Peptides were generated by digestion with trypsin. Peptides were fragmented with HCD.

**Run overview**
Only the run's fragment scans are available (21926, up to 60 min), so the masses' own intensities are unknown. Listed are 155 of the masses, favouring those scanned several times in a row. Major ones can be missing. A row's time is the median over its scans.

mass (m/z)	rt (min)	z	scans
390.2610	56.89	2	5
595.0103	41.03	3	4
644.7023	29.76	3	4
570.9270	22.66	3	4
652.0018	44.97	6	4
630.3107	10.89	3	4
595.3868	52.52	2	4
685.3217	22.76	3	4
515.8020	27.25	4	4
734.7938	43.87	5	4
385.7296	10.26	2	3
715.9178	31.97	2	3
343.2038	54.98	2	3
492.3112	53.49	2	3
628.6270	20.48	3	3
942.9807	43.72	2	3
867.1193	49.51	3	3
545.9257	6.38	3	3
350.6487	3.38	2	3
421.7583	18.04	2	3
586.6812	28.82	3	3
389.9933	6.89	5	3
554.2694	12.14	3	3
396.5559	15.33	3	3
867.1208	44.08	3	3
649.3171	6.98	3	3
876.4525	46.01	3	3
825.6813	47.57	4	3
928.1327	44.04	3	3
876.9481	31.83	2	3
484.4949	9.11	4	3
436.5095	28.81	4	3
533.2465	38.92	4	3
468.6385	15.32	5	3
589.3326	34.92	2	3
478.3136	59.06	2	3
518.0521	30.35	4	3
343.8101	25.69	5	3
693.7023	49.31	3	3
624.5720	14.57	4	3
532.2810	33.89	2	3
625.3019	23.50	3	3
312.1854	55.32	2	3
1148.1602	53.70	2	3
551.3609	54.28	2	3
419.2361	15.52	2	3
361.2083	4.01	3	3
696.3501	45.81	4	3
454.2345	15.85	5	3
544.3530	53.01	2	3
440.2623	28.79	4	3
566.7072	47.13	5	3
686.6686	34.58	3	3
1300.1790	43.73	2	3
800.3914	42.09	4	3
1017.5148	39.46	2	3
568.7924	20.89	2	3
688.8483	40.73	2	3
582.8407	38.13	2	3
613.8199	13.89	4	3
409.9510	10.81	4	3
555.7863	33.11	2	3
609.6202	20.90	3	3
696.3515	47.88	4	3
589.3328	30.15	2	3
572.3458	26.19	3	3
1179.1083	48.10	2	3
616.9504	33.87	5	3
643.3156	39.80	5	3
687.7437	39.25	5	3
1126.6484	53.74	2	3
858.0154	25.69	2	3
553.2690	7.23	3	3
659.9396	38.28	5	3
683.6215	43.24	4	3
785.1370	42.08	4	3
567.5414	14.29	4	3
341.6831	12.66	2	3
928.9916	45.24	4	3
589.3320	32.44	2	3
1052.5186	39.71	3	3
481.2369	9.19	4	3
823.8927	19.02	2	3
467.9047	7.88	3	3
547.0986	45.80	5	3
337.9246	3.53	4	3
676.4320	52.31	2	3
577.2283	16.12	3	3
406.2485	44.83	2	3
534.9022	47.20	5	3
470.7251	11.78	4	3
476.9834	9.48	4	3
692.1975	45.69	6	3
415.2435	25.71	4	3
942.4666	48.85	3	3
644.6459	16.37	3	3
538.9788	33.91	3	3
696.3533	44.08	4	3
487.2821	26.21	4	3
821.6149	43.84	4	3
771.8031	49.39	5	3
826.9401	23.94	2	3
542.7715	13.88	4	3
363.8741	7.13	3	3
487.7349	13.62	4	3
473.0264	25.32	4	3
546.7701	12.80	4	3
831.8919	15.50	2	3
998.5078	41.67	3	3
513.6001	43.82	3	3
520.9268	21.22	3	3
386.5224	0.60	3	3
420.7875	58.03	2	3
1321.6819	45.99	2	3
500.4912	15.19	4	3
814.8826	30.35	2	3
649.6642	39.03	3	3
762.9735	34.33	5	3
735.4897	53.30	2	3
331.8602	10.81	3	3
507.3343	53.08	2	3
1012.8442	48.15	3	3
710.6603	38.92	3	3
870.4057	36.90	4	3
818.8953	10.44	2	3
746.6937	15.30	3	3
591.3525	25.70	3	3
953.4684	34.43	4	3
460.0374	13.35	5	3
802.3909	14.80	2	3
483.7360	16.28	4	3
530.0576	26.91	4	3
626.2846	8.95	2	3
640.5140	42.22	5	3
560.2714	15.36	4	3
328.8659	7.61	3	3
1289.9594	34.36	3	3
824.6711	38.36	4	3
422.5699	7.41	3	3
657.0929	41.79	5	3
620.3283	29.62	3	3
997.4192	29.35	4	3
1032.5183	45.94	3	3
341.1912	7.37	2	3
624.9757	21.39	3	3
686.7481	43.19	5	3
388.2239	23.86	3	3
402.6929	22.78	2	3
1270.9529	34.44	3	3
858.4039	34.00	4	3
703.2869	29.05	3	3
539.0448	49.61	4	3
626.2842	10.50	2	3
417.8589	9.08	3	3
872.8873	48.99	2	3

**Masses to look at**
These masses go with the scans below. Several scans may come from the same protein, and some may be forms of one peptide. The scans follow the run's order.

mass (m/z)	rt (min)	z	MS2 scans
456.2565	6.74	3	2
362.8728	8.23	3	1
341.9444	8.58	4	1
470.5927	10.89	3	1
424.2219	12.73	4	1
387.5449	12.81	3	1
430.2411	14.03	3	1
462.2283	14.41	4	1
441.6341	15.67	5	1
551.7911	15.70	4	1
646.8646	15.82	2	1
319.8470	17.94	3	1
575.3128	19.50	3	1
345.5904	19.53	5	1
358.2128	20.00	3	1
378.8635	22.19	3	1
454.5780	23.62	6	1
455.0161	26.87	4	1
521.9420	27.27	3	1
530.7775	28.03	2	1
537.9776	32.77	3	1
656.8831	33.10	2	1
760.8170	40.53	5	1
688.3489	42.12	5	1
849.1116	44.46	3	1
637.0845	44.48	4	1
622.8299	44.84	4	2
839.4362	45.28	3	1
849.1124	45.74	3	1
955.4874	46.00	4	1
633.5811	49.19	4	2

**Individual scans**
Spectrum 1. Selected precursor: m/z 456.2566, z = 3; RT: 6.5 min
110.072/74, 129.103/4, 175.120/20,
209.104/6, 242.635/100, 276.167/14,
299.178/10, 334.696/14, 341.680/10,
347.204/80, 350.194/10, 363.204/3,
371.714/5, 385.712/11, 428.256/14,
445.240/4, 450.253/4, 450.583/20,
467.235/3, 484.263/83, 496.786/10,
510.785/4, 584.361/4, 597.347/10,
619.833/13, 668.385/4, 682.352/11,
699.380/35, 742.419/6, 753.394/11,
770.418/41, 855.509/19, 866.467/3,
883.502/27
Candidates, best first:
1. KARVEDALHATR (0.99)
Marked peaks:
- 242.635: y4++
- 484.263: y4
- 347.204: y3
- 110.072: immonium H
- 770.418: b7
- 699.380: b6
- 883.502: b8
- 175.120: y1
- 450.583: precursor-NH3+++
- 855.509: a8
- 334.696: y6++
- 276.167: y2
- 619.833: y11++
- 385.712: b7++
- 682.352: b6-NH3
- 753.394: b7-NH3
- 350.194: b6++
- 341.680: b6-NH3++
- 299.178: y5++
- 597.347: y5
- 209.104: internal HA
- 742.419: a7
- 510.785: b9++
- 668.385: y6
- 450.253: precursor-H2O+++
- 866.467: b8-NH3
- 467.235: y4-NH3

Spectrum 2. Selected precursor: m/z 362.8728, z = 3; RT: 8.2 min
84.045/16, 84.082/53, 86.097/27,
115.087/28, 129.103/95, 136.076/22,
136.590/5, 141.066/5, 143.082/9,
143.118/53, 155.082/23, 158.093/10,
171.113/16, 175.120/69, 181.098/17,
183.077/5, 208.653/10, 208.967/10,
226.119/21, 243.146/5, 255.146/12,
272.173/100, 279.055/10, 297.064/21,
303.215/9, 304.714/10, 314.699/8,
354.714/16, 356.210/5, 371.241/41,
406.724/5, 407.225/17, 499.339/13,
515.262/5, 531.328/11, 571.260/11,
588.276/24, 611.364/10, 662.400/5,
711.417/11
Candidates, best first:
1. (pyro)-QANKYKVPR (0.99)
Marked peaks:
- 272.173: y2
- 175.120: y1
- 84.082: immonium K-NH3
- 371.241: y3
- 588.276: b5
- 155.082: a2
- 136.076: immonium Y
- 84.045: a1
- 499.339: y4
- 255.146: y2-NH3
- 158.093: y1-NH3
- 136.590: y2++
- 662.400: y5
- 243.146: internal NK
- 183.077: b2

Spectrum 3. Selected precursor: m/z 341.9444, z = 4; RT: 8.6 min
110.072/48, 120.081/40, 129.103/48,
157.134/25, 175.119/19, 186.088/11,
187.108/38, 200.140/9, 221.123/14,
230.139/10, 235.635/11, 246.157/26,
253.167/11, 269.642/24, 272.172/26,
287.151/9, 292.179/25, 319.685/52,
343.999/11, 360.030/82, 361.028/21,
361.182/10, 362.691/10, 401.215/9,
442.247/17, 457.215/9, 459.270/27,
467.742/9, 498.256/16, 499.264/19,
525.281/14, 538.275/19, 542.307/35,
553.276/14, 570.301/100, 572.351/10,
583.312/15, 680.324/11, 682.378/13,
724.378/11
Candidates, best first:
1. FRHGIAIAGTHGK (0.99)
Marked peaks:
- 570.301: y6
- 129.103: y1-H2O
- 110.072: immonium H
- 120.081: immonium F
- 187.108: y2-NH3
- 499.264: y5
- 442.247: y4
- 498.256: b4
- 221.123: b3++
- 553.276: y6-NH3
- 682.378: b6
- 287.151: b2-NH3

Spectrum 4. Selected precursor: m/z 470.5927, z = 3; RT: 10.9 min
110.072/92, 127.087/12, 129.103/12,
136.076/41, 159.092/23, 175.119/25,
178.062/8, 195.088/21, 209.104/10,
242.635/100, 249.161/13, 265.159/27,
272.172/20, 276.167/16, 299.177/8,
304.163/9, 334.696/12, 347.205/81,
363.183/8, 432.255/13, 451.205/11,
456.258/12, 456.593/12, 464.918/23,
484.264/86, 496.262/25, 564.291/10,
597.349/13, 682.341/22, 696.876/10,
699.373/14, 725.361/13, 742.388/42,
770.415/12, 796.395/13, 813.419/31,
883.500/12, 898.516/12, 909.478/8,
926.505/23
Relative to scan 1, this peptide measures about 43.01 Da heavier. Shared peaks include scan 1's y1, y2, y3, y4, y4++, y5, y5++ and y6++. Shifted by that mass: scan 1's b6 to 742.388, b7 to 813.419, b8 to 926.505.
Candidates, best first:
1. K(carb)ARVEDALHATR (0.70)
2. (carb)-KARVEDALHATR (0.05)
The peaks do not settle the modification site.
Marked peaks for the leading candidate:
- 242.635: y4++
- 110.072: immonium H
- 484.264: y4
- 347.205: y3
- 742.388: b6
- 813.419: b7
- 175.119: y1
- 926.505: b8
- 464.918: precursor-NH3+++
- 276.167: y2
- 796.395: b7-NH3
- 597.349: y5
- 725.361: b6-NH3
- 334.696: y6++
- 898.516: a8
- 456.258: internal ARVE
- 209.104: internal HA
- 363.183: b6-NH3++
- 909.478: b8-NH3
- 299.177: y5++

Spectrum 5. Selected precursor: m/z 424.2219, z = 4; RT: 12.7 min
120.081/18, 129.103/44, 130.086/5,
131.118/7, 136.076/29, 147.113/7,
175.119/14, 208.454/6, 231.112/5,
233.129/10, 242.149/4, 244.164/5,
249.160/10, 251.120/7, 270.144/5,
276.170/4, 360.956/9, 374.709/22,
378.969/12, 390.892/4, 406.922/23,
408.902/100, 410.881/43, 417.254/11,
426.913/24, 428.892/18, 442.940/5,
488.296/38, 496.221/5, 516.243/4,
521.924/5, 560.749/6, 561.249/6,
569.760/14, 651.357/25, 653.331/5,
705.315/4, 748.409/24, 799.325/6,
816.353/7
Candidates, best first:
1. IQFKEGENPYANKR (0.99)
Marked peaks:
- 488.296: y4
- 136.076: immonium Y
- 651.357: y5
- 748.409: y6
- 374.709: y6++
- 120.081: immonium F
- 175.119: y1
- 417.254: y3
- 653.331: y11++
- 242.149: b2

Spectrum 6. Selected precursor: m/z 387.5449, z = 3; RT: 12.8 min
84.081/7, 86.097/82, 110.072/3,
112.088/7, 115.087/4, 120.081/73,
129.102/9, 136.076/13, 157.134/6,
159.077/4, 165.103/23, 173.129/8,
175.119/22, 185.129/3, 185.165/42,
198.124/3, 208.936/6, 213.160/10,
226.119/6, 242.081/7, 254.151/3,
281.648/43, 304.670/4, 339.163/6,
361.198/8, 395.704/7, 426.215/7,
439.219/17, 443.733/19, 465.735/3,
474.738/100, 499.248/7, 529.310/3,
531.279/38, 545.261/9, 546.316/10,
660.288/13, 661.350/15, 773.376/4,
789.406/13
Candidates, best first:
1. VLASLDAC(cam)RR (0.99)
Marked peaks:
- 474.738: y8++
- 86.097: immonium L/I
- 281.648: y4++
- 185.165: a2
- 531.279: y9++
- 175.119: y1
- 439.219: y7++
- 660.288: y5-NH3
- 213.160: b2
- 545.261: y4-NH3
- 395.704: y6++
- 112.088: immonium R-NH3
- 339.163: y5++
- 157.134: internal LA-CO
- 773.376: y6-NH3
- 159.077: internal AS
- 185.129: internal LA
- 465.735: y8-H2O++

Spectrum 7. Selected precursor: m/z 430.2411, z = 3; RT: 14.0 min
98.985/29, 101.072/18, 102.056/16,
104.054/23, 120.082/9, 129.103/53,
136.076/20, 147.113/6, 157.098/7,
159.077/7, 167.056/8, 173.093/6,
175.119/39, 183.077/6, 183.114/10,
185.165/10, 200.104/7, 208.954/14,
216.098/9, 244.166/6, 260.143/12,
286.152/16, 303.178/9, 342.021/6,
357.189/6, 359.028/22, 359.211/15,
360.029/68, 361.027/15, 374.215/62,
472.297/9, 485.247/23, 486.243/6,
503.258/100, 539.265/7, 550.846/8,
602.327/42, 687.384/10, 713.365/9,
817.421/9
Candidates, best first:
1. MKVISQVEAQR (0.98)
Marked peaks:
- 503.258: y4
- 374.215: y3
- 602.327: y5
- 175.119: y1
- 485.247: y4-H2O
- 104.054: immonium M
- 101.072: immonium Q
- 286.152: y2-NH3
- 102.056: immonium E
- 359.211: b3
- 260.143: b2
- 687.384: b6
- 472.297: b4
- 216.098: internal SQ
- 713.365: y6-NH3
- 817.421: y7
- 303.178: y2
- 200.104: internal AQ
- 357.189: y3-NH3

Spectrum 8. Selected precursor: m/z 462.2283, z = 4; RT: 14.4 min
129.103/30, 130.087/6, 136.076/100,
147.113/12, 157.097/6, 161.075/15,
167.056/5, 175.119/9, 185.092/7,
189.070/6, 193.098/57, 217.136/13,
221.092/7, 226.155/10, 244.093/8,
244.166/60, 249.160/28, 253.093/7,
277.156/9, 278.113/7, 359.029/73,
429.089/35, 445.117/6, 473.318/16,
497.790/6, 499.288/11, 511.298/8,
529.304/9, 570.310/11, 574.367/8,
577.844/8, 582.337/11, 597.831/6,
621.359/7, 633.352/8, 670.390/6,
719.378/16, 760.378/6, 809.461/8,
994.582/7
Candidates, best first:
1. GYGMGDAAEGKNIAHQVK (0.99)
Marked peaks:
- 136.076: immonium Y
- 193.098: a2
- 129.103: y1-H2O
- 719.378: y14++
- 147.113: y1
- 582.337: y5
- 511.298: y4
- 244.093: internal GDA
- 809.461: y7
- 633.352: y12++
- 221.092: b2
- 994.582: y9
- 278.113: b3
- 597.831: y11++
- 497.790: y9++
- 130.087: y1-NH3

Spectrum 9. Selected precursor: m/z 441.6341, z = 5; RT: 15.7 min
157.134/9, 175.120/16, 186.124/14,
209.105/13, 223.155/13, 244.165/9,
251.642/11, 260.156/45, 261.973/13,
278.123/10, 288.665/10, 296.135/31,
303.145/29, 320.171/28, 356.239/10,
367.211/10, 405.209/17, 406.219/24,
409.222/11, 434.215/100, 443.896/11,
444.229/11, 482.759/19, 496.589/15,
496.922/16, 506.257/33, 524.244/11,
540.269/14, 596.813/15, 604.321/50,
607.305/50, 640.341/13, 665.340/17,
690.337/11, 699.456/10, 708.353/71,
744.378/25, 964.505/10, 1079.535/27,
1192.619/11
Candidates, best first:
1. YRNIGISAHIDAGKTTTTER (0.99)
Marked peaks:
- 434.215: b3
- 708.353: y6
- 604.321: b5
- 607.305: y5
- 506.257: y4
- 296.135: internal SAH
- 303.145: b2-NH3
- 320.171: b2
- 1079.535: y10
- 744.378: y14++
- 406.219: a3
- 482.759: y9++
- 405.209: y3
- 665.340: y12++
- 496.922: y14+++ M+1
- 175.120: y1
- 496.589: y14+++
- 596.813: y11++
- 186.124: internal GK
- 540.269: y10++
- 209.105: internal AH
- 690.337: y6-H2O
- 444.229: y12+++ M+1
- 443.896: y12+++
- 1192.619: y11
- 409.222: internal ISAH
- 964.505: y9
- 278.123: internal SAH-H2O

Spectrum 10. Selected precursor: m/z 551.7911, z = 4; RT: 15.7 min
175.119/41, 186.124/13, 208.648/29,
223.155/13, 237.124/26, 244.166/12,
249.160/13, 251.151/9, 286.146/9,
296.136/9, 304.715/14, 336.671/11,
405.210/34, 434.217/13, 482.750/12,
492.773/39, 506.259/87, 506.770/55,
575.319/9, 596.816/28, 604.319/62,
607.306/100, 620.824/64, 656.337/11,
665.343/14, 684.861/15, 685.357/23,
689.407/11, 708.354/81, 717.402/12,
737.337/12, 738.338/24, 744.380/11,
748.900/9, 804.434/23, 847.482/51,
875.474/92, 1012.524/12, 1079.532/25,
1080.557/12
Same neutral mass as scan 9, at another charge and at about the same time. Shared peaks include scan 9's y4, y5, y6, y9++, y10, y11++, y12++ and y14++.
Candidates, best first:
1. YRNIGISAHIDAGKTTTTER (0.99)
Marked peaks:
- 607.306: y5
- 875.474: b8
- 506.259: y4
- 708.354: y6
- 620.824: b11++
- 604.319: b5
- 506.770: b9++
- 847.482: a8
- 175.119: y1
- 405.210: y3
- 596.816: y11++
- 1079.532: y10
- 685.357: b13++ M+1
- 804.434: b7
- 684.861: b13++
- 665.343: y12++
- 223.155: internal HI-CO
- 186.124: internal GK
- 434.217: b3
- 1012.524: b9
- 482.750: y9++
- 717.402: b6
- 744.380: y14++
- 656.337: b12++
- 689.407: a6
- 286.146: y2-H2O
- 251.151: internal HI
- 296.136: internal SAH
- 748.900: b14++

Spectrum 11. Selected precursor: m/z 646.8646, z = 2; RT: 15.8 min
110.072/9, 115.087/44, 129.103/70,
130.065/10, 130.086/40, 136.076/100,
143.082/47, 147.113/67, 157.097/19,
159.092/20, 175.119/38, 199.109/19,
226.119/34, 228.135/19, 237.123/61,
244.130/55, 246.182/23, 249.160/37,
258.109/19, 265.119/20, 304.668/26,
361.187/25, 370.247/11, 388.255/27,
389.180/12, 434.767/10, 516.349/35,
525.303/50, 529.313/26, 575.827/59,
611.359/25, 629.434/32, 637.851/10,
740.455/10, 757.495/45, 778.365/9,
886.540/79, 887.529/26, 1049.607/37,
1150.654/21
Candidates, best first:
1. AATYEQIKAAVK (0.99)
Marked peaks:
- 136.076: immonium Y
- 886.540: y8
- 129.103: y1-H2O
- 147.113: y1
- 237.123: internal TY-CO
- 575.827: y10++
- 244.130: b3
- 525.303: y9++
- 143.082: b2
- 757.495: y7
- 115.087: a2
- 130.086: y1-NH3
- 1049.607: y9
- 516.349: y5
- 226.119: b3-H2O
- 629.434: y6
- 388.255: y4
- 246.182: y2
- 1150.654: y10
- 265.119: internal TY
- 258.109: internal EQ
- 389.180: b4-H2O
- 370.247: y4-H2O
- 434.767: y8-H2O++
- 637.851: precursor-H2O++

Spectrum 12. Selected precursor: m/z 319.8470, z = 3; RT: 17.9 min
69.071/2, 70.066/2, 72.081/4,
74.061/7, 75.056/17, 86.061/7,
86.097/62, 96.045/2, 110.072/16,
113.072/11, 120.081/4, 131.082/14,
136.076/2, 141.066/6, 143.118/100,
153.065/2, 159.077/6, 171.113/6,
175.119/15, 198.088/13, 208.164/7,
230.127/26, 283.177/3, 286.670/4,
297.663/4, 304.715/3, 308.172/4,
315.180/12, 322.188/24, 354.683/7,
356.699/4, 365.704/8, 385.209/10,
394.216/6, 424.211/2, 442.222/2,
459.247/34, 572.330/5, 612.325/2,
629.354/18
Candidates, best first:
1. GIGTGLHFR (0.99)
Marked peaks:
- 143.118: a2
- 86.097: immonium L/I
- 459.247: y3
- 230.127: y3++
- 322.188: y2
- 629.354: y5
- 110.072: immonium H
- 175.119: y1
- 131.082: internal GT-CO
- 315.180: y5++
- 385.209: y7-H2O++
- 365.704: y6++
- 74.061: immonium T
- 394.216: y7++
- 159.077: internal GT
- 171.113: b2
- 141.066: internal GT-H2O
- 572.330: y4
- 120.081: immonium F
- 308.172: internal GLH
- 286.670: y4++
- 356.699: y6-H2O++
- 442.222: y3-NH3
- 612.325: y5-NH3

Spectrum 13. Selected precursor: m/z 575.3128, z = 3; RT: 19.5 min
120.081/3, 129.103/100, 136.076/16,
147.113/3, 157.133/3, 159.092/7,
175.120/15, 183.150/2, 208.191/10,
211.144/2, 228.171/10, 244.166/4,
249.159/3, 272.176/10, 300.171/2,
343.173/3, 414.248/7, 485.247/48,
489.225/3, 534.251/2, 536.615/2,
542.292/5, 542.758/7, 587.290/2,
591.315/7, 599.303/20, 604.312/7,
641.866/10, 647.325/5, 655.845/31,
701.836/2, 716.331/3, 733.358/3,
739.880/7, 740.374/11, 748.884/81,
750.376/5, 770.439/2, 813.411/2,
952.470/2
Candidates, best first:
1. VKWILDHVEGSRER (0.99)
Marked peaks:
- 748.884: y12++
- 485.247: y8++
- 655.845: y11++
- 599.303: y10++
- 175.120: y1
- 740.374: y12-NH3++
- 272.176: internal WI-CO
- 228.171: b2
- 739.880: y12-H2O++
- 414.248: b3
- 159.092: immonium W
- 542.758: y9++
- 604.312: y5
- 542.292: y13+++
- 647.325: y11-NH3++
- 733.358: y6
- 716.331: y6-NH3
- 211.144: b2-NH3
- 300.171: internal WI
- 534.251: y9-NH3++
- 587.290: y5-NH3

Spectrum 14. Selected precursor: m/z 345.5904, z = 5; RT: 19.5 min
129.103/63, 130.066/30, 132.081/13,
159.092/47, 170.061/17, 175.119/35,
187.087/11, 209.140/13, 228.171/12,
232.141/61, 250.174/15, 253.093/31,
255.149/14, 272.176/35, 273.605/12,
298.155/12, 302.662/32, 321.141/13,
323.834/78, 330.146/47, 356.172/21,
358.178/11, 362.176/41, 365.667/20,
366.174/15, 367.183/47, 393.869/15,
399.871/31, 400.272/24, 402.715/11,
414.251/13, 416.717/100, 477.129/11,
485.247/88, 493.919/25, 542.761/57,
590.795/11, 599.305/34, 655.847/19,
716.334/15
The same neutral mass as scan 13, in a different charge state and at about the same time. Recurring here: scan 13's b2, b3, y1, y8++, y9++, y10++ and y11++.
Candidates, best first:
1. VKWILDHVEGSRER (0.99)
Marked peaks:
- 416.717: y7++
- 485.247: y8++
- 323.834: y8+++
- 542.761: y9++
- 159.092: immonium W
- 367.183: y6++
- 362.176: y9+++
- 175.119: y1
- 599.305: y10++
- 302.662: y5++
- 399.871: y10+++
- 253.093: internal DH
- 655.847: y11++
- 716.334: y6-NH3
- 414.251: b3
- 228.171: b2
- 590.795: y10-NH3++
- 358.178: y6-H2O++

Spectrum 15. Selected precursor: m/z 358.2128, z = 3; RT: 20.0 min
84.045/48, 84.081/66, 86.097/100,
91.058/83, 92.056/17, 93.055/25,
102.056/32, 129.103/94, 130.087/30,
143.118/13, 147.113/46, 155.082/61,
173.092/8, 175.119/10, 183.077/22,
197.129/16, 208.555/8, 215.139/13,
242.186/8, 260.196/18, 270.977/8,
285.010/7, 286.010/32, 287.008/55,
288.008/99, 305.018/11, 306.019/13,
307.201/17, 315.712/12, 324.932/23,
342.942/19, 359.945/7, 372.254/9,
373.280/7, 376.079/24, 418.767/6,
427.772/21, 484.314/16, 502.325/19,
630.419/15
Candidates, best first:
1. EAEIKELLK (0.99)
Marked peaks:
- 86.097: immonium L/I
- 129.103: y1-H2O
- 84.081: immonium K-NH3
- 84.045: immonium E-H2O
- 147.113: y1
- 102.056: a1
- 130.087: y1-NH3
- 183.077: b2-H2O
- 427.772: y7-H2O++
- 502.325: y4
- 260.196: y2
- 307.201: y5-NH3++
- 484.314: y4-H2O
- 630.419: y5
- 315.712: y5++
- 372.254: y6++
- 242.186: y2-H2O
- 173.092: a2
- 373.280: y3

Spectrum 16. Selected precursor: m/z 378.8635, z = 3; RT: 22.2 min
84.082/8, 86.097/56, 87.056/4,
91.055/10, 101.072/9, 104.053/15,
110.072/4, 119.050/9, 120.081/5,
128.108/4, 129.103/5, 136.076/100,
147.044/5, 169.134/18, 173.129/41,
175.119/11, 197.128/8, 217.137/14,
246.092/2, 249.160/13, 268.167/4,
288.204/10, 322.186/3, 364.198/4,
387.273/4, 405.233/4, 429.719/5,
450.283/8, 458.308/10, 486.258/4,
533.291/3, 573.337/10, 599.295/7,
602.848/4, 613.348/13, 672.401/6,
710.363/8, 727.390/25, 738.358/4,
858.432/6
Candidates, best first:
1. YLMNYFRK (0.99)
Marked peaks:
- 136.076: immonium Y
- 86.097: immonium L/I
- 727.390: y5
- 104.053: immonium M
- 613.348: y4
- 249.160: a2
- 84.082: immonium K-NH3
- 710.363: y5-NH3
- 450.283: y3
- 858.432: y6
- 429.719: y6++
- 129.103: y1-H2O
- 120.081: immonium F
- 364.198: y5++
- 87.056: immonium N
- 486.258: y7++
- 246.092: internal MN

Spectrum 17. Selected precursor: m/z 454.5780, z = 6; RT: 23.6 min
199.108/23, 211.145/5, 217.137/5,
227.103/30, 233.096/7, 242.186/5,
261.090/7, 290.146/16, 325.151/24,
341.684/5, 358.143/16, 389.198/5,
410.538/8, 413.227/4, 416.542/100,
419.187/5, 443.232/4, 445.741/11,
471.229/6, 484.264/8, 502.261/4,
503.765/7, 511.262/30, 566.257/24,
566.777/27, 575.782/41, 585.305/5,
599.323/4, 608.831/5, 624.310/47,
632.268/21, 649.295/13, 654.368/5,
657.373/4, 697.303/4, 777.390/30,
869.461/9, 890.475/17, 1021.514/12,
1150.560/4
Candidates, best first:
1. LGKVQMLAQAAEEHPLHGGTGIAHTR (0.90)
Marked peaks:
- 869.461: y9
- 484.264: y4
- 503.765: y10++
- 608.831: y12++
- 585.305: y17+++
- 654.368: y6
- 657.373: b6
- 413.227: y3

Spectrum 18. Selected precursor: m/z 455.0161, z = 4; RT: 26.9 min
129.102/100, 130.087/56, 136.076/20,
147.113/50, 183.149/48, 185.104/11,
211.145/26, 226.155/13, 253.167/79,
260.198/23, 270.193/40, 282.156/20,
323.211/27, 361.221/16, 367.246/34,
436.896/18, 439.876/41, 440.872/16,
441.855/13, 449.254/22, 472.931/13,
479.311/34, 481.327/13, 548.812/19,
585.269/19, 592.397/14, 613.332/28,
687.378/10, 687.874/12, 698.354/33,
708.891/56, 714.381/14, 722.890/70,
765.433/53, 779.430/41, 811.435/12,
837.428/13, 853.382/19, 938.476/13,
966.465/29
Candidates, best first:
1. IRPPKEGERYFALLK (0.99)
Marked peaks:
- 129.102: y1-H2O
- 253.167: b2-NH3
- 722.890: b12++
- 130.087: y1-NH3
- 765.433: y13-H2O++
- 147.113: y1
- 779.430: b13++
- 270.193: b2
- 367.246: b3
- 479.311: internal RPPK
- 613.332: y10++
- 323.211: internal PPK
- 260.198: y2
- 136.076: immonium Y
- 548.812: y9++
- 361.221: b6++
- 592.397: b5
- 714.381: b12-NH3++
- 226.155: internal PK
- 687.874: b11++ M+1
- 687.378: b11++

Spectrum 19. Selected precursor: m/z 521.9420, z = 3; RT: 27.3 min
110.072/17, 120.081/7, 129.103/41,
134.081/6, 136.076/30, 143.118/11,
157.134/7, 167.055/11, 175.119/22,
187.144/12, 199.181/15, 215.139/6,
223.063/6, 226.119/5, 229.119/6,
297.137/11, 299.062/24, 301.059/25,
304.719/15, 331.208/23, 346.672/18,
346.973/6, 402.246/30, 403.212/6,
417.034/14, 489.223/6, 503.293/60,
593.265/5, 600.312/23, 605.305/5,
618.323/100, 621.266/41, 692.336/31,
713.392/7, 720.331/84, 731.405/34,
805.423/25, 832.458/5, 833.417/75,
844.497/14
Candidates, best first:
1. DGREYVLIDTAGVR (0.99)
Marked peaks:
- 618.323: y6
- 720.331: b6
- 833.417: b7
- 503.293: y5
- 621.266: b5
- 731.405: y7
- 692.336: a6
- 136.076: immonium Y
- 402.246: y4
- 805.423: a7
- 600.312: y6-H2O
- 331.208: y3
- 175.119: y1
- 844.497: y8
- 713.392: y7-H2O
- 229.119: internal ID
- 593.265: a5

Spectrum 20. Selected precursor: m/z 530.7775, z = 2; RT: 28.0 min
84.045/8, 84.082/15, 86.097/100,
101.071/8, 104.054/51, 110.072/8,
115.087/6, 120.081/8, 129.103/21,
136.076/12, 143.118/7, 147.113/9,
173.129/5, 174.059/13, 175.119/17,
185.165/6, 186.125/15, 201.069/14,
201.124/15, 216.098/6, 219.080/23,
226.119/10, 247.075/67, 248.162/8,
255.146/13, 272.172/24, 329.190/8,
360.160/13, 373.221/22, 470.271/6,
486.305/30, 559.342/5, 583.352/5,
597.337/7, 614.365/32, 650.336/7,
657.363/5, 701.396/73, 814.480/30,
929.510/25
Candidates, best first:
1. MDLSQLTPR (0.99)
Marked peaks:
- 86.097: immonium L/I
- 701.396: y6
- 247.075: b2
- 104.054: immonium M
- 614.365: y5
- 814.480: y7
- 486.305: y4
- 929.510: y8
- 272.172: y2
- 219.080: a2
- 373.221: y3
- 175.119: y1
- 201.124: internal LS
- 360.160: b3
- 255.146: y2-NH3
- 84.045: immonium Q-NH3
- 101.071: immonium Q
- 597.337: y5-NH3
- 216.098: internal SQ
- 173.129: internal LS-CO

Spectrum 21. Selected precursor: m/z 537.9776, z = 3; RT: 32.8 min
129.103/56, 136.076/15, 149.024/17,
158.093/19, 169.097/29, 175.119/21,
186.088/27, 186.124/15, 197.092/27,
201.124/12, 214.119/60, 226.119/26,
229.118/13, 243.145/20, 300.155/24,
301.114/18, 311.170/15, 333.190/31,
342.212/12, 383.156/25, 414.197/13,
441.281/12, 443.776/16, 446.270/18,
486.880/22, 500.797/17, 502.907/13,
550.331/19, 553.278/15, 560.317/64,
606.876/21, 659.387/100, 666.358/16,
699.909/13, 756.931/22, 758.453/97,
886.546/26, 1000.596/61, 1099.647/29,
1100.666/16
Candidates, best first:
1. VNADIVNKVVNLASR (0.99)
Marked peaks:
- 659.387: y6
- 758.453: y7
- 560.317: y5
- 1000.596: y9
- 214.119: b2
- 333.190: y3
- 1099.647: y10
- 186.088: internal NA
- 197.092: b2-NH3
- 886.546: y8
- 383.156: b4-NH3
- 300.155: internal ADI
- 756.931: y14++
- 606.876: y11++
- 175.119: y1
- 243.145: internal NK
- 158.093: y1-NH3
- 550.331: y10++
- 301.114: internal NAD
- 446.270: y4
- 500.797: y9++
- 443.776: y8++
- 186.124: a2
- 699.909: y13++
- 414.197: internal NADI
- 229.118: internal DI
- 342.212: internal VNK
- 441.281: internal VNKV
- 201.124: internal DI-CO

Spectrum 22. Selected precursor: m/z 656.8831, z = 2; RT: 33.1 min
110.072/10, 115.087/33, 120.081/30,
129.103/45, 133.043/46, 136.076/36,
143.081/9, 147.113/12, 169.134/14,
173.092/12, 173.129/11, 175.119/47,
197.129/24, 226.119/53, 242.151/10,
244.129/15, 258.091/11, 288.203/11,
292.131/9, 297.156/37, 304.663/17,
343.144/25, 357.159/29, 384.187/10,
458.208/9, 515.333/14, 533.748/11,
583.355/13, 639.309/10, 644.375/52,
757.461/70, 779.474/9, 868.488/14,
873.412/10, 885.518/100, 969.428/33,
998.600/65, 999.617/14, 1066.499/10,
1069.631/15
Candidates, best first:
1. AATALQLEQVLR (0.99)
Marked peaks:
- 885.518: y7
- 757.461: y6
- 998.600: y8
- 226.119: b3-H2O
- 644.375: y5
- 175.119: y1
- 297.156: b4-H2O
- 115.087: a2
- 244.129: b3
- 1069.631: y9
- 515.333: y4
- 868.488: y7-NH3
- 173.092: internal AT
- 288.203: y2
- 242.151: internal LQ
- 143.081: b2

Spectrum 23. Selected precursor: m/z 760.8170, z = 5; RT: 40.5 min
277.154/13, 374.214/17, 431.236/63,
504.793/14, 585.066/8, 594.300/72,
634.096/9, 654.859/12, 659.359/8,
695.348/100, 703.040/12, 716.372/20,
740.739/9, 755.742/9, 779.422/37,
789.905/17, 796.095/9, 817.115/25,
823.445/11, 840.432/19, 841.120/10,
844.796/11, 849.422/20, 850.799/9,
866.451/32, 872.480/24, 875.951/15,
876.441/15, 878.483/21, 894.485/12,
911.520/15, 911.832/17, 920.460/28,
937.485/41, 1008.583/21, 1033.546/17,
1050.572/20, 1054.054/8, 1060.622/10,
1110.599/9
Candidates, best first:
1. TKPHVNVGTIGHVDHGKTTLTAAITTVLAK(carb)TYGGAAR (0.40)
Marked peaks:
- 695.348: y7
- 594.300: y6
- 431.236: y5
- 937.485: y9
- 779.422: b23+++
- 866.451: y8
- 920.460: y9-NH3
- 817.115: b24+++
- 1050.572: y10
- 849.422: y8-NH3
- 374.214: y4
- 1033.546: y10-NH3
- 755.742: b22+++
- 850.799: b25+++
- 659.359: b6-H2O

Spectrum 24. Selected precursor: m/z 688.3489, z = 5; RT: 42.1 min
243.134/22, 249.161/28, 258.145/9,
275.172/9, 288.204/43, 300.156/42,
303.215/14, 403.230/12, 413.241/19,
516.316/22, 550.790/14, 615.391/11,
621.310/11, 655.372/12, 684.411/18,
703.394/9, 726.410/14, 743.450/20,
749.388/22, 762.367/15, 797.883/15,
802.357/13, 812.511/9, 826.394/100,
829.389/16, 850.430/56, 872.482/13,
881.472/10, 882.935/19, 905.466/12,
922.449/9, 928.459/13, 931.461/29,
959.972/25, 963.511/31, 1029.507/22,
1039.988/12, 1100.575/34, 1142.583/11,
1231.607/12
Candidates, best first:
1. LGELLEALKQTYC(cam)GPIGAEYMHITSTEEKR (0.99)
Marked peaks:
- 826.394: y14++
- 850.430: y7
- 300.156: b3
- 1100.575: y9
- 963.511: y8
- 931.461: y16++
- 959.972: y17++
- 243.134: internal EL
- 749.388: y6
- 882.935: y15++
- 413.241: b4
- 762.367: y12++
- 797.883: y13++
- 550.790: y9++
- 303.215: y2
- 726.410: b7
- 928.459: y24+++
- 1039.988: y18++
- 655.372: b6
- 1231.607: y10
- 621.310: y16+++
- 258.145: internal EK
- 922.449: y16-H2O++

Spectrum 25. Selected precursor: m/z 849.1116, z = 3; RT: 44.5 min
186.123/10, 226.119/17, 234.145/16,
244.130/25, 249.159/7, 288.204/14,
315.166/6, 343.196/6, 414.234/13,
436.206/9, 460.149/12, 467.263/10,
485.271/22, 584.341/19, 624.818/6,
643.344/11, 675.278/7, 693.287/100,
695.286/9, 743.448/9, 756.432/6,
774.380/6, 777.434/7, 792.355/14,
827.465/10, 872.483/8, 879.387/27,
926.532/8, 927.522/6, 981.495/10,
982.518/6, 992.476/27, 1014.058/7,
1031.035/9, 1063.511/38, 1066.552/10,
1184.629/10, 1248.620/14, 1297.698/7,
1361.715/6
Candidates, best first:
1. GIDKAVTAAVEELK(cam)ALSVPC(cam)SDSK (0.90)
Marked peaks:
- 693.287: y6
- 1063.511: y10
- 992.476: y9
- 879.387: y8
- 244.130: internal DK
- 485.271: b5
- 584.341: b6
- 234.145: y2
- 792.355: y7
- 1248.620: y11
- 414.234: b4
- 460.149: internal PC(cam)SD
- 1066.552: y20++
- 467.263: b5-H2O
- 1184.629: b12
- 981.495: y18++
- 827.465: b9
- 436.206: y4
- 1031.035: y19++
- 926.532: b10
- 675.278: y6-H2O
- 777.434: b15++
- 1297.698: b13
- 756.432: b8
- 1361.715: y12
- 343.196: b7++
- 624.818: y11++
- 315.166: internal DKA

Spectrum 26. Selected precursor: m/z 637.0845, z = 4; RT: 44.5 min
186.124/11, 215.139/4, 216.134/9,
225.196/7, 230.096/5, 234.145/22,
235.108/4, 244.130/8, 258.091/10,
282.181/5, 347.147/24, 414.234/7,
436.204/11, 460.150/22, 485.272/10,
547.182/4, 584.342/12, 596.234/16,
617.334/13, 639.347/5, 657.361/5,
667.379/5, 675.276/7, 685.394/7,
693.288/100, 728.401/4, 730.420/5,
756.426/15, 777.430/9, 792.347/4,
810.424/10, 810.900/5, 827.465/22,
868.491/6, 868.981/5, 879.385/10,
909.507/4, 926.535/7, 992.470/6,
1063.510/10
Candidates, best first:
1. GIDKAVTAAVEELK(cam)ALSVPC(cam)SDSK (0.40)
2. GIDKAVTAAVE(cam)ELKALSVPC(cam)SDSK (0.15)
3. GIDKAVTAAVEE(cam)LKALSVPC(cam)SDSK (0.15)
The peaks do not settle the modification site.
Marked peaks for the leading candidate:
- 693.288: y6
- 347.147: y6++
- 234.145: y2
- 827.465: b9
- 460.150: internal PC(cam)SD
- 596.234: y5
- 756.426: b8
- 584.342: b6
- 436.204: y4
- 879.385: y8
- 485.272: b5
- 1063.510: y10
- 258.091: internal PC(cam)
- 777.430: b15++
- 216.134: y2-H2O
- 244.130: internal DK
- 414.234: b4
- 675.276: y6-H2O
- 926.535: b10
- 685.394: b7
- 868.491: b17-H2O++
- 992.470: y9
- 667.379: b7-H2O
- 868.981: b17-NH3++
- 230.096: internal PC(cam)-CO
- 547.182: internal PC(cam)SDS
- 909.507: b10-NH3

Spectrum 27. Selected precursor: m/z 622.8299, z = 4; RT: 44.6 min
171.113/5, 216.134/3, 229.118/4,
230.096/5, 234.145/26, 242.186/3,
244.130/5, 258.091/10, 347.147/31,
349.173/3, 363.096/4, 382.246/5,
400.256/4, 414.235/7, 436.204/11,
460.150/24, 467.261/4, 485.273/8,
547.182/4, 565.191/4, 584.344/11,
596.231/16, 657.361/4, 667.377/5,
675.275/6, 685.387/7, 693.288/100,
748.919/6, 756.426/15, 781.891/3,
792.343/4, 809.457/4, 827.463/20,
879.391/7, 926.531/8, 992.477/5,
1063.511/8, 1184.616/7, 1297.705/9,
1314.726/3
Relative to scan 25, the neutral mass is about 57.02 Da lighter. Recurring here: that scan's b12, b13, y2, y4, y6, y8, y9 and y10. Moved by the same mass, divided by the ion's charge: that scan's b15++ to 748.919.
Candidates, best first:
1. GIDKAVTAAVEELKALSVPC(cam)SDSK (0.99)
Marked peaks:
- 693.288: y6
- 347.147: y6++
- 234.145: y2
- 460.150: internal PC(cam)SD
- 827.463: b9
- 596.231: y5
- 756.426: b8
- 584.344: b6
- 436.204: y4
- 258.091: internal PC(cam)
- 1297.705: b13
- 485.273: b5
- 926.531: b10
- 1063.511: y10
- 1184.616: b12
- 414.235: b4
- 685.387: b7
- 879.391: y8
- 675.275: y6-H2O
- 748.919: b15++
- 230.096: internal PC(cam)-CO
- 244.130: internal DK
- 171.113: b2
- 667.377: b7-H2O
- 992.477: y9
- 363.096: internal C(cam)SD
- 467.261: b5-H2O
- 547.182: internal PC(cam)SDS
- 400.256: internal KAVT
- 229.118: internal ID
- 809.457: b9-H2O
- 781.891: y14++
- 349.173: y3
- 216.134: y2-H2O
- 242.186: internal LK

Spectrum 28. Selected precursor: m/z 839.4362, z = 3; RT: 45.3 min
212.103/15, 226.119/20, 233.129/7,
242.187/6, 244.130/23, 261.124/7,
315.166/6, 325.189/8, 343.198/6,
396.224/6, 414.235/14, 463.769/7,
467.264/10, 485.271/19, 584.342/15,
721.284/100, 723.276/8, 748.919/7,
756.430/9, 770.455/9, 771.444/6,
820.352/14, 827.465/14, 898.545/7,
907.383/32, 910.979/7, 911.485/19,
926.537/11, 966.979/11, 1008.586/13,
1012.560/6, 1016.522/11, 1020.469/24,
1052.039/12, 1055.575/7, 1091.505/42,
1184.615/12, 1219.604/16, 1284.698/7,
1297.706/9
Compared with scan 27, this peptide measures about 28.00 Da heavier. Shared peaks include scan 27's b5, b6, b8, b9, b10, b12, b13 and b15++. Shifted by that mass: that scan's y6 to 721.284, y8 to 907.383, y9 to 1020.469, y10 to 1091.505.
Candidates, best first:
1. GIDKAVTAAVEELKALSVPC(cam)SDS(fo)K (0.80)
2. GIDKAVTAAVEELKALSVPC(cam)S(fo)DSK (0.10)
The peaks do not settle the modification site.
Marked peaks for the leading candidate:
- 721.284: y6
- 1091.505: y10
- 907.383: y8
- 1020.469: y9
- 244.130: y2-H2O
- 485.271: b5
- 1219.604: y11
- 584.342: b6
- 820.352: y7
- 827.465: b9
- 414.235: b4
- 1184.615: b12
- 1052.039: y20++
- 966.979: y18++
- 1016.522: y19++
- 926.537: b10
- 467.264: b5-H2O
- 756.430: b8
- 1297.706: b13
- 463.769: b10++
- 1055.575: b11
- 748.919: b15++
- 343.198: b7++
- 396.224: b4-H2O
- 242.187: internal LK
- 315.166: internal DKA

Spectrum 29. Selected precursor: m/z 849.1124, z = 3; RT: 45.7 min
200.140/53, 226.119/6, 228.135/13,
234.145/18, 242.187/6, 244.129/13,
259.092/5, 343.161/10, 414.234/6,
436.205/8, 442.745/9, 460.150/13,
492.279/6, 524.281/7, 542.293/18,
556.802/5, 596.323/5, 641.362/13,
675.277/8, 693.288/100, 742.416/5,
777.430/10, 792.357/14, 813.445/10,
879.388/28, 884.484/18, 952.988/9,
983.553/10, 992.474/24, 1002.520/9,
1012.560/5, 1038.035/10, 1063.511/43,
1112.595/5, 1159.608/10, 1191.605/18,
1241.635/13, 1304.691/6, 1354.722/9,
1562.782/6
Same precursor as scan 25. A modification may sit on another residue here, which would move the fragments between the two sites. Recurring here: that scan's b15++, y2, y4, y6, y7, y8, y9 and y10.
Candidates, best first:
1. (cam)-GIDKAVTAAVEELKALSVPC(cam)SDSK (0.70)
Marked peaks:
- 693.288: y6
- 200.140: a2
- 1063.511: y10
- 879.388: y8
- 992.474: y9
- 884.484: b9
- 1191.605: y11
- 234.145: y2
- 542.293: b5
- 792.357: y7
- 1241.635: b12
- 244.129: internal DK
- 641.362: b6
- 228.135: b2
- 460.150: internal PC(cam)SD
- 777.430: b15++
- 813.445: b8
- 1159.608: y22++
- 343.161: b3
- 1038.035: y20++
- 983.553: b10
- 952.988: y18++
- 1354.722: b13
- 1002.520: y19++
- 442.745: b9++
- 675.277: y6-H2O
- 436.205: y4
- 524.281: b5-H2O
- 414.234: internal DKAV
- 242.187: internal LK
- 1304.691: y12
- 1562.782: y14
- 492.279: b10++
- 1112.595: b11
- 259.092: internal EE
- 742.416: b7
- 556.802: b11++

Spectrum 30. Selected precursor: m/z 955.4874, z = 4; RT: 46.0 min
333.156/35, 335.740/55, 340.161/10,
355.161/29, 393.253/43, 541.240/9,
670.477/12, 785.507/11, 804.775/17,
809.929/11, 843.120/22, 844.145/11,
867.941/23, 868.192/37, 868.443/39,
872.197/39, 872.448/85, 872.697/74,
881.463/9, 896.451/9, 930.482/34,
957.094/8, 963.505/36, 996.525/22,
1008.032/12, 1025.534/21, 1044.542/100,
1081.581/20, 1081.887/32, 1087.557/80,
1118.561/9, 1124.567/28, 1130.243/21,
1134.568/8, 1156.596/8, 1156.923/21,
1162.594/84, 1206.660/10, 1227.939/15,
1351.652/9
Candidates, best first:
1. FANPQEGSVVFDDQIRGPIEFSNQELDDLIIRR with an M+1 precursor (0.90)
Marked peaks:
- 1044.542: y27+++
- 872.448: y30++++ M+1
- 1162.594: y30+++
- 1087.557: y28+++
- 872.697: y30++++ M+2
- 335.740: y5++
- 393.253: y6++
- 872.197: y30++++
- 963.505: y24+++
- 333.156: b3
- 930.482: y23+++
- 355.161: internal PQE
- 996.525: y25+++
- 843.120: y21+++
- 1025.534: y26+++
- 1130.243: y29+++
- 804.775: y20+++
- 670.477: y5
- 1008.032: y17++
- 785.507: y6
- 809.929: y13++
- 1206.660: y20++
- 340.161: internal NPQ
- 881.463: y22+++
- 541.240: b5-NH3

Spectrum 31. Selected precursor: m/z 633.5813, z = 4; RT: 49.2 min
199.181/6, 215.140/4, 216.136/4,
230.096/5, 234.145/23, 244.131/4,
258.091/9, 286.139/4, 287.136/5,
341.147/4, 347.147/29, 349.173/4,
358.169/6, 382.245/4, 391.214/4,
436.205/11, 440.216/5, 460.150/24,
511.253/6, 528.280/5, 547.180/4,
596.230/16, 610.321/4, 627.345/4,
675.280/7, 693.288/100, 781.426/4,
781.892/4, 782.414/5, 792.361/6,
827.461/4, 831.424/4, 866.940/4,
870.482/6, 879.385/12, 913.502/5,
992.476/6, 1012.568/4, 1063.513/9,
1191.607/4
Relative to scan 25, the neutral mass is about 14.02 Da lighter. Shared peaks include scan 25's y2, y4, y6, y7, y8, y9 and y10.
Candidates, best first:
1. GIDK(carb)AVTAAVEELKALSVPC(cam)SDSK (0.75)
2. (carb)-GIDKAVTAAVEELKALSVPC(cam)SDSK (0.15)
The peaks do not settle the modification site.
Marked peaks for the leading candidate:
- 693.288: y6
- 347.147: y6++
- 460.150: internal PC(cam)SD
- 234.145: y2
- 596.230: y5
- 879.385: y8
- 436.205: y4
- 1063.513: y10
- 258.091: internal PC(cam)
- 675.280: y6-H2O
- 992.476: y9
- 511.253: b5-NH3
- 870.482: b9
- 792.361: y7
- 782.414: b8-NH3
- 440.216: b4-NH3
- 230.096: internal PC(cam)-CO
- 528.280: b5
- 287.136: internal DK(carb)
- 216.136: y2-H2O
- 610.321: b6-NH3
- 244.131: internal TAA
- 286.139: b3
- 831.424: y15++
- 781.892: y14++
- 866.940: y16++
- 1191.607: y11
- 391.214: b8-H2O++
- 627.345: b6
- 349.173: y3
- 781.426: b8-H2O
- 547.180: internal PC(cam)SDS

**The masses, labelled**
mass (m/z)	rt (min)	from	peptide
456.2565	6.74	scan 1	KARVEDALHATR
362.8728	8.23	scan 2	(pyro)-QANKYKVPR
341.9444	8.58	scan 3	FRHGIAIAGTHGK
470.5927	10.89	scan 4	K(carb)ARVEDALHATR (uncertain)
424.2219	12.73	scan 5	IQFKEGENPYANKR
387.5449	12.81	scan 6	VLASLDAC(cam)RR
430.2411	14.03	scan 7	MKVISQVEAQR
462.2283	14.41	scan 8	GYGMGDAAEGKNIAHQVK
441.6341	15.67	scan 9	YRNIGISAHIDAGKTTTTER
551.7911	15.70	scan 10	YRNIGISAHIDAGKTTTTER
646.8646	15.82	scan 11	AATYEQIKAAVK
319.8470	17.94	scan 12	GIGTGLHFR
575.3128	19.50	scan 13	VKWILDHVEGSRER
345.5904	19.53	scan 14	VKWILDHVEGSRER
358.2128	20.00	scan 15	EAEIKELLK
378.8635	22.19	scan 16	YLMNYFRK
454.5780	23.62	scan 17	LGKVQMLAQAAEEHPLHGGTGIAHTR
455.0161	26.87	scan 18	IRPPKEGERYFALLK
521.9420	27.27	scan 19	DGREYVLIDTAGVR
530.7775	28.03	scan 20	MDLSQLTPR
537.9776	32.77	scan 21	VNADIVNKVVNLASR
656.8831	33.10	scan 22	AATALQLEQVLR
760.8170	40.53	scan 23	TKPHVNVGTIGHVDHGKTTLTAAITTVLAK(carb)TYGGAAR (only a guess)
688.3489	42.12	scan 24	LGELLEALKQTYC(cam)GPIGAEYMHITSTEEKR
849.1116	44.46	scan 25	GIDKAVTAAVEELK(cam)ALSVPC(cam)SDSK
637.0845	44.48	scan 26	GIDKAVTAAVEELK(cam)ALSVPC(cam)SDSK (only a guess)
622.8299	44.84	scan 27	GIDKAVTAAVEELKALSVPC(cam)SDSK
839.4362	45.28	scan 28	GIDKAVTAAVEELKALSVPC(cam)SDS(fo)K (site uncertain)
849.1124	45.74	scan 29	(cam)-GIDKAVTAAVEELKALSVPC(cam)SDSK (uncertain)
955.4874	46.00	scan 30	FANPQEGSVVFDDQIRGPIEFSNQELDDLIIRR with an M+1 precursor
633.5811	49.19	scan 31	GIDK(carb)AVTAAVEELKALSVPC(cam)SDSK (site uncertain)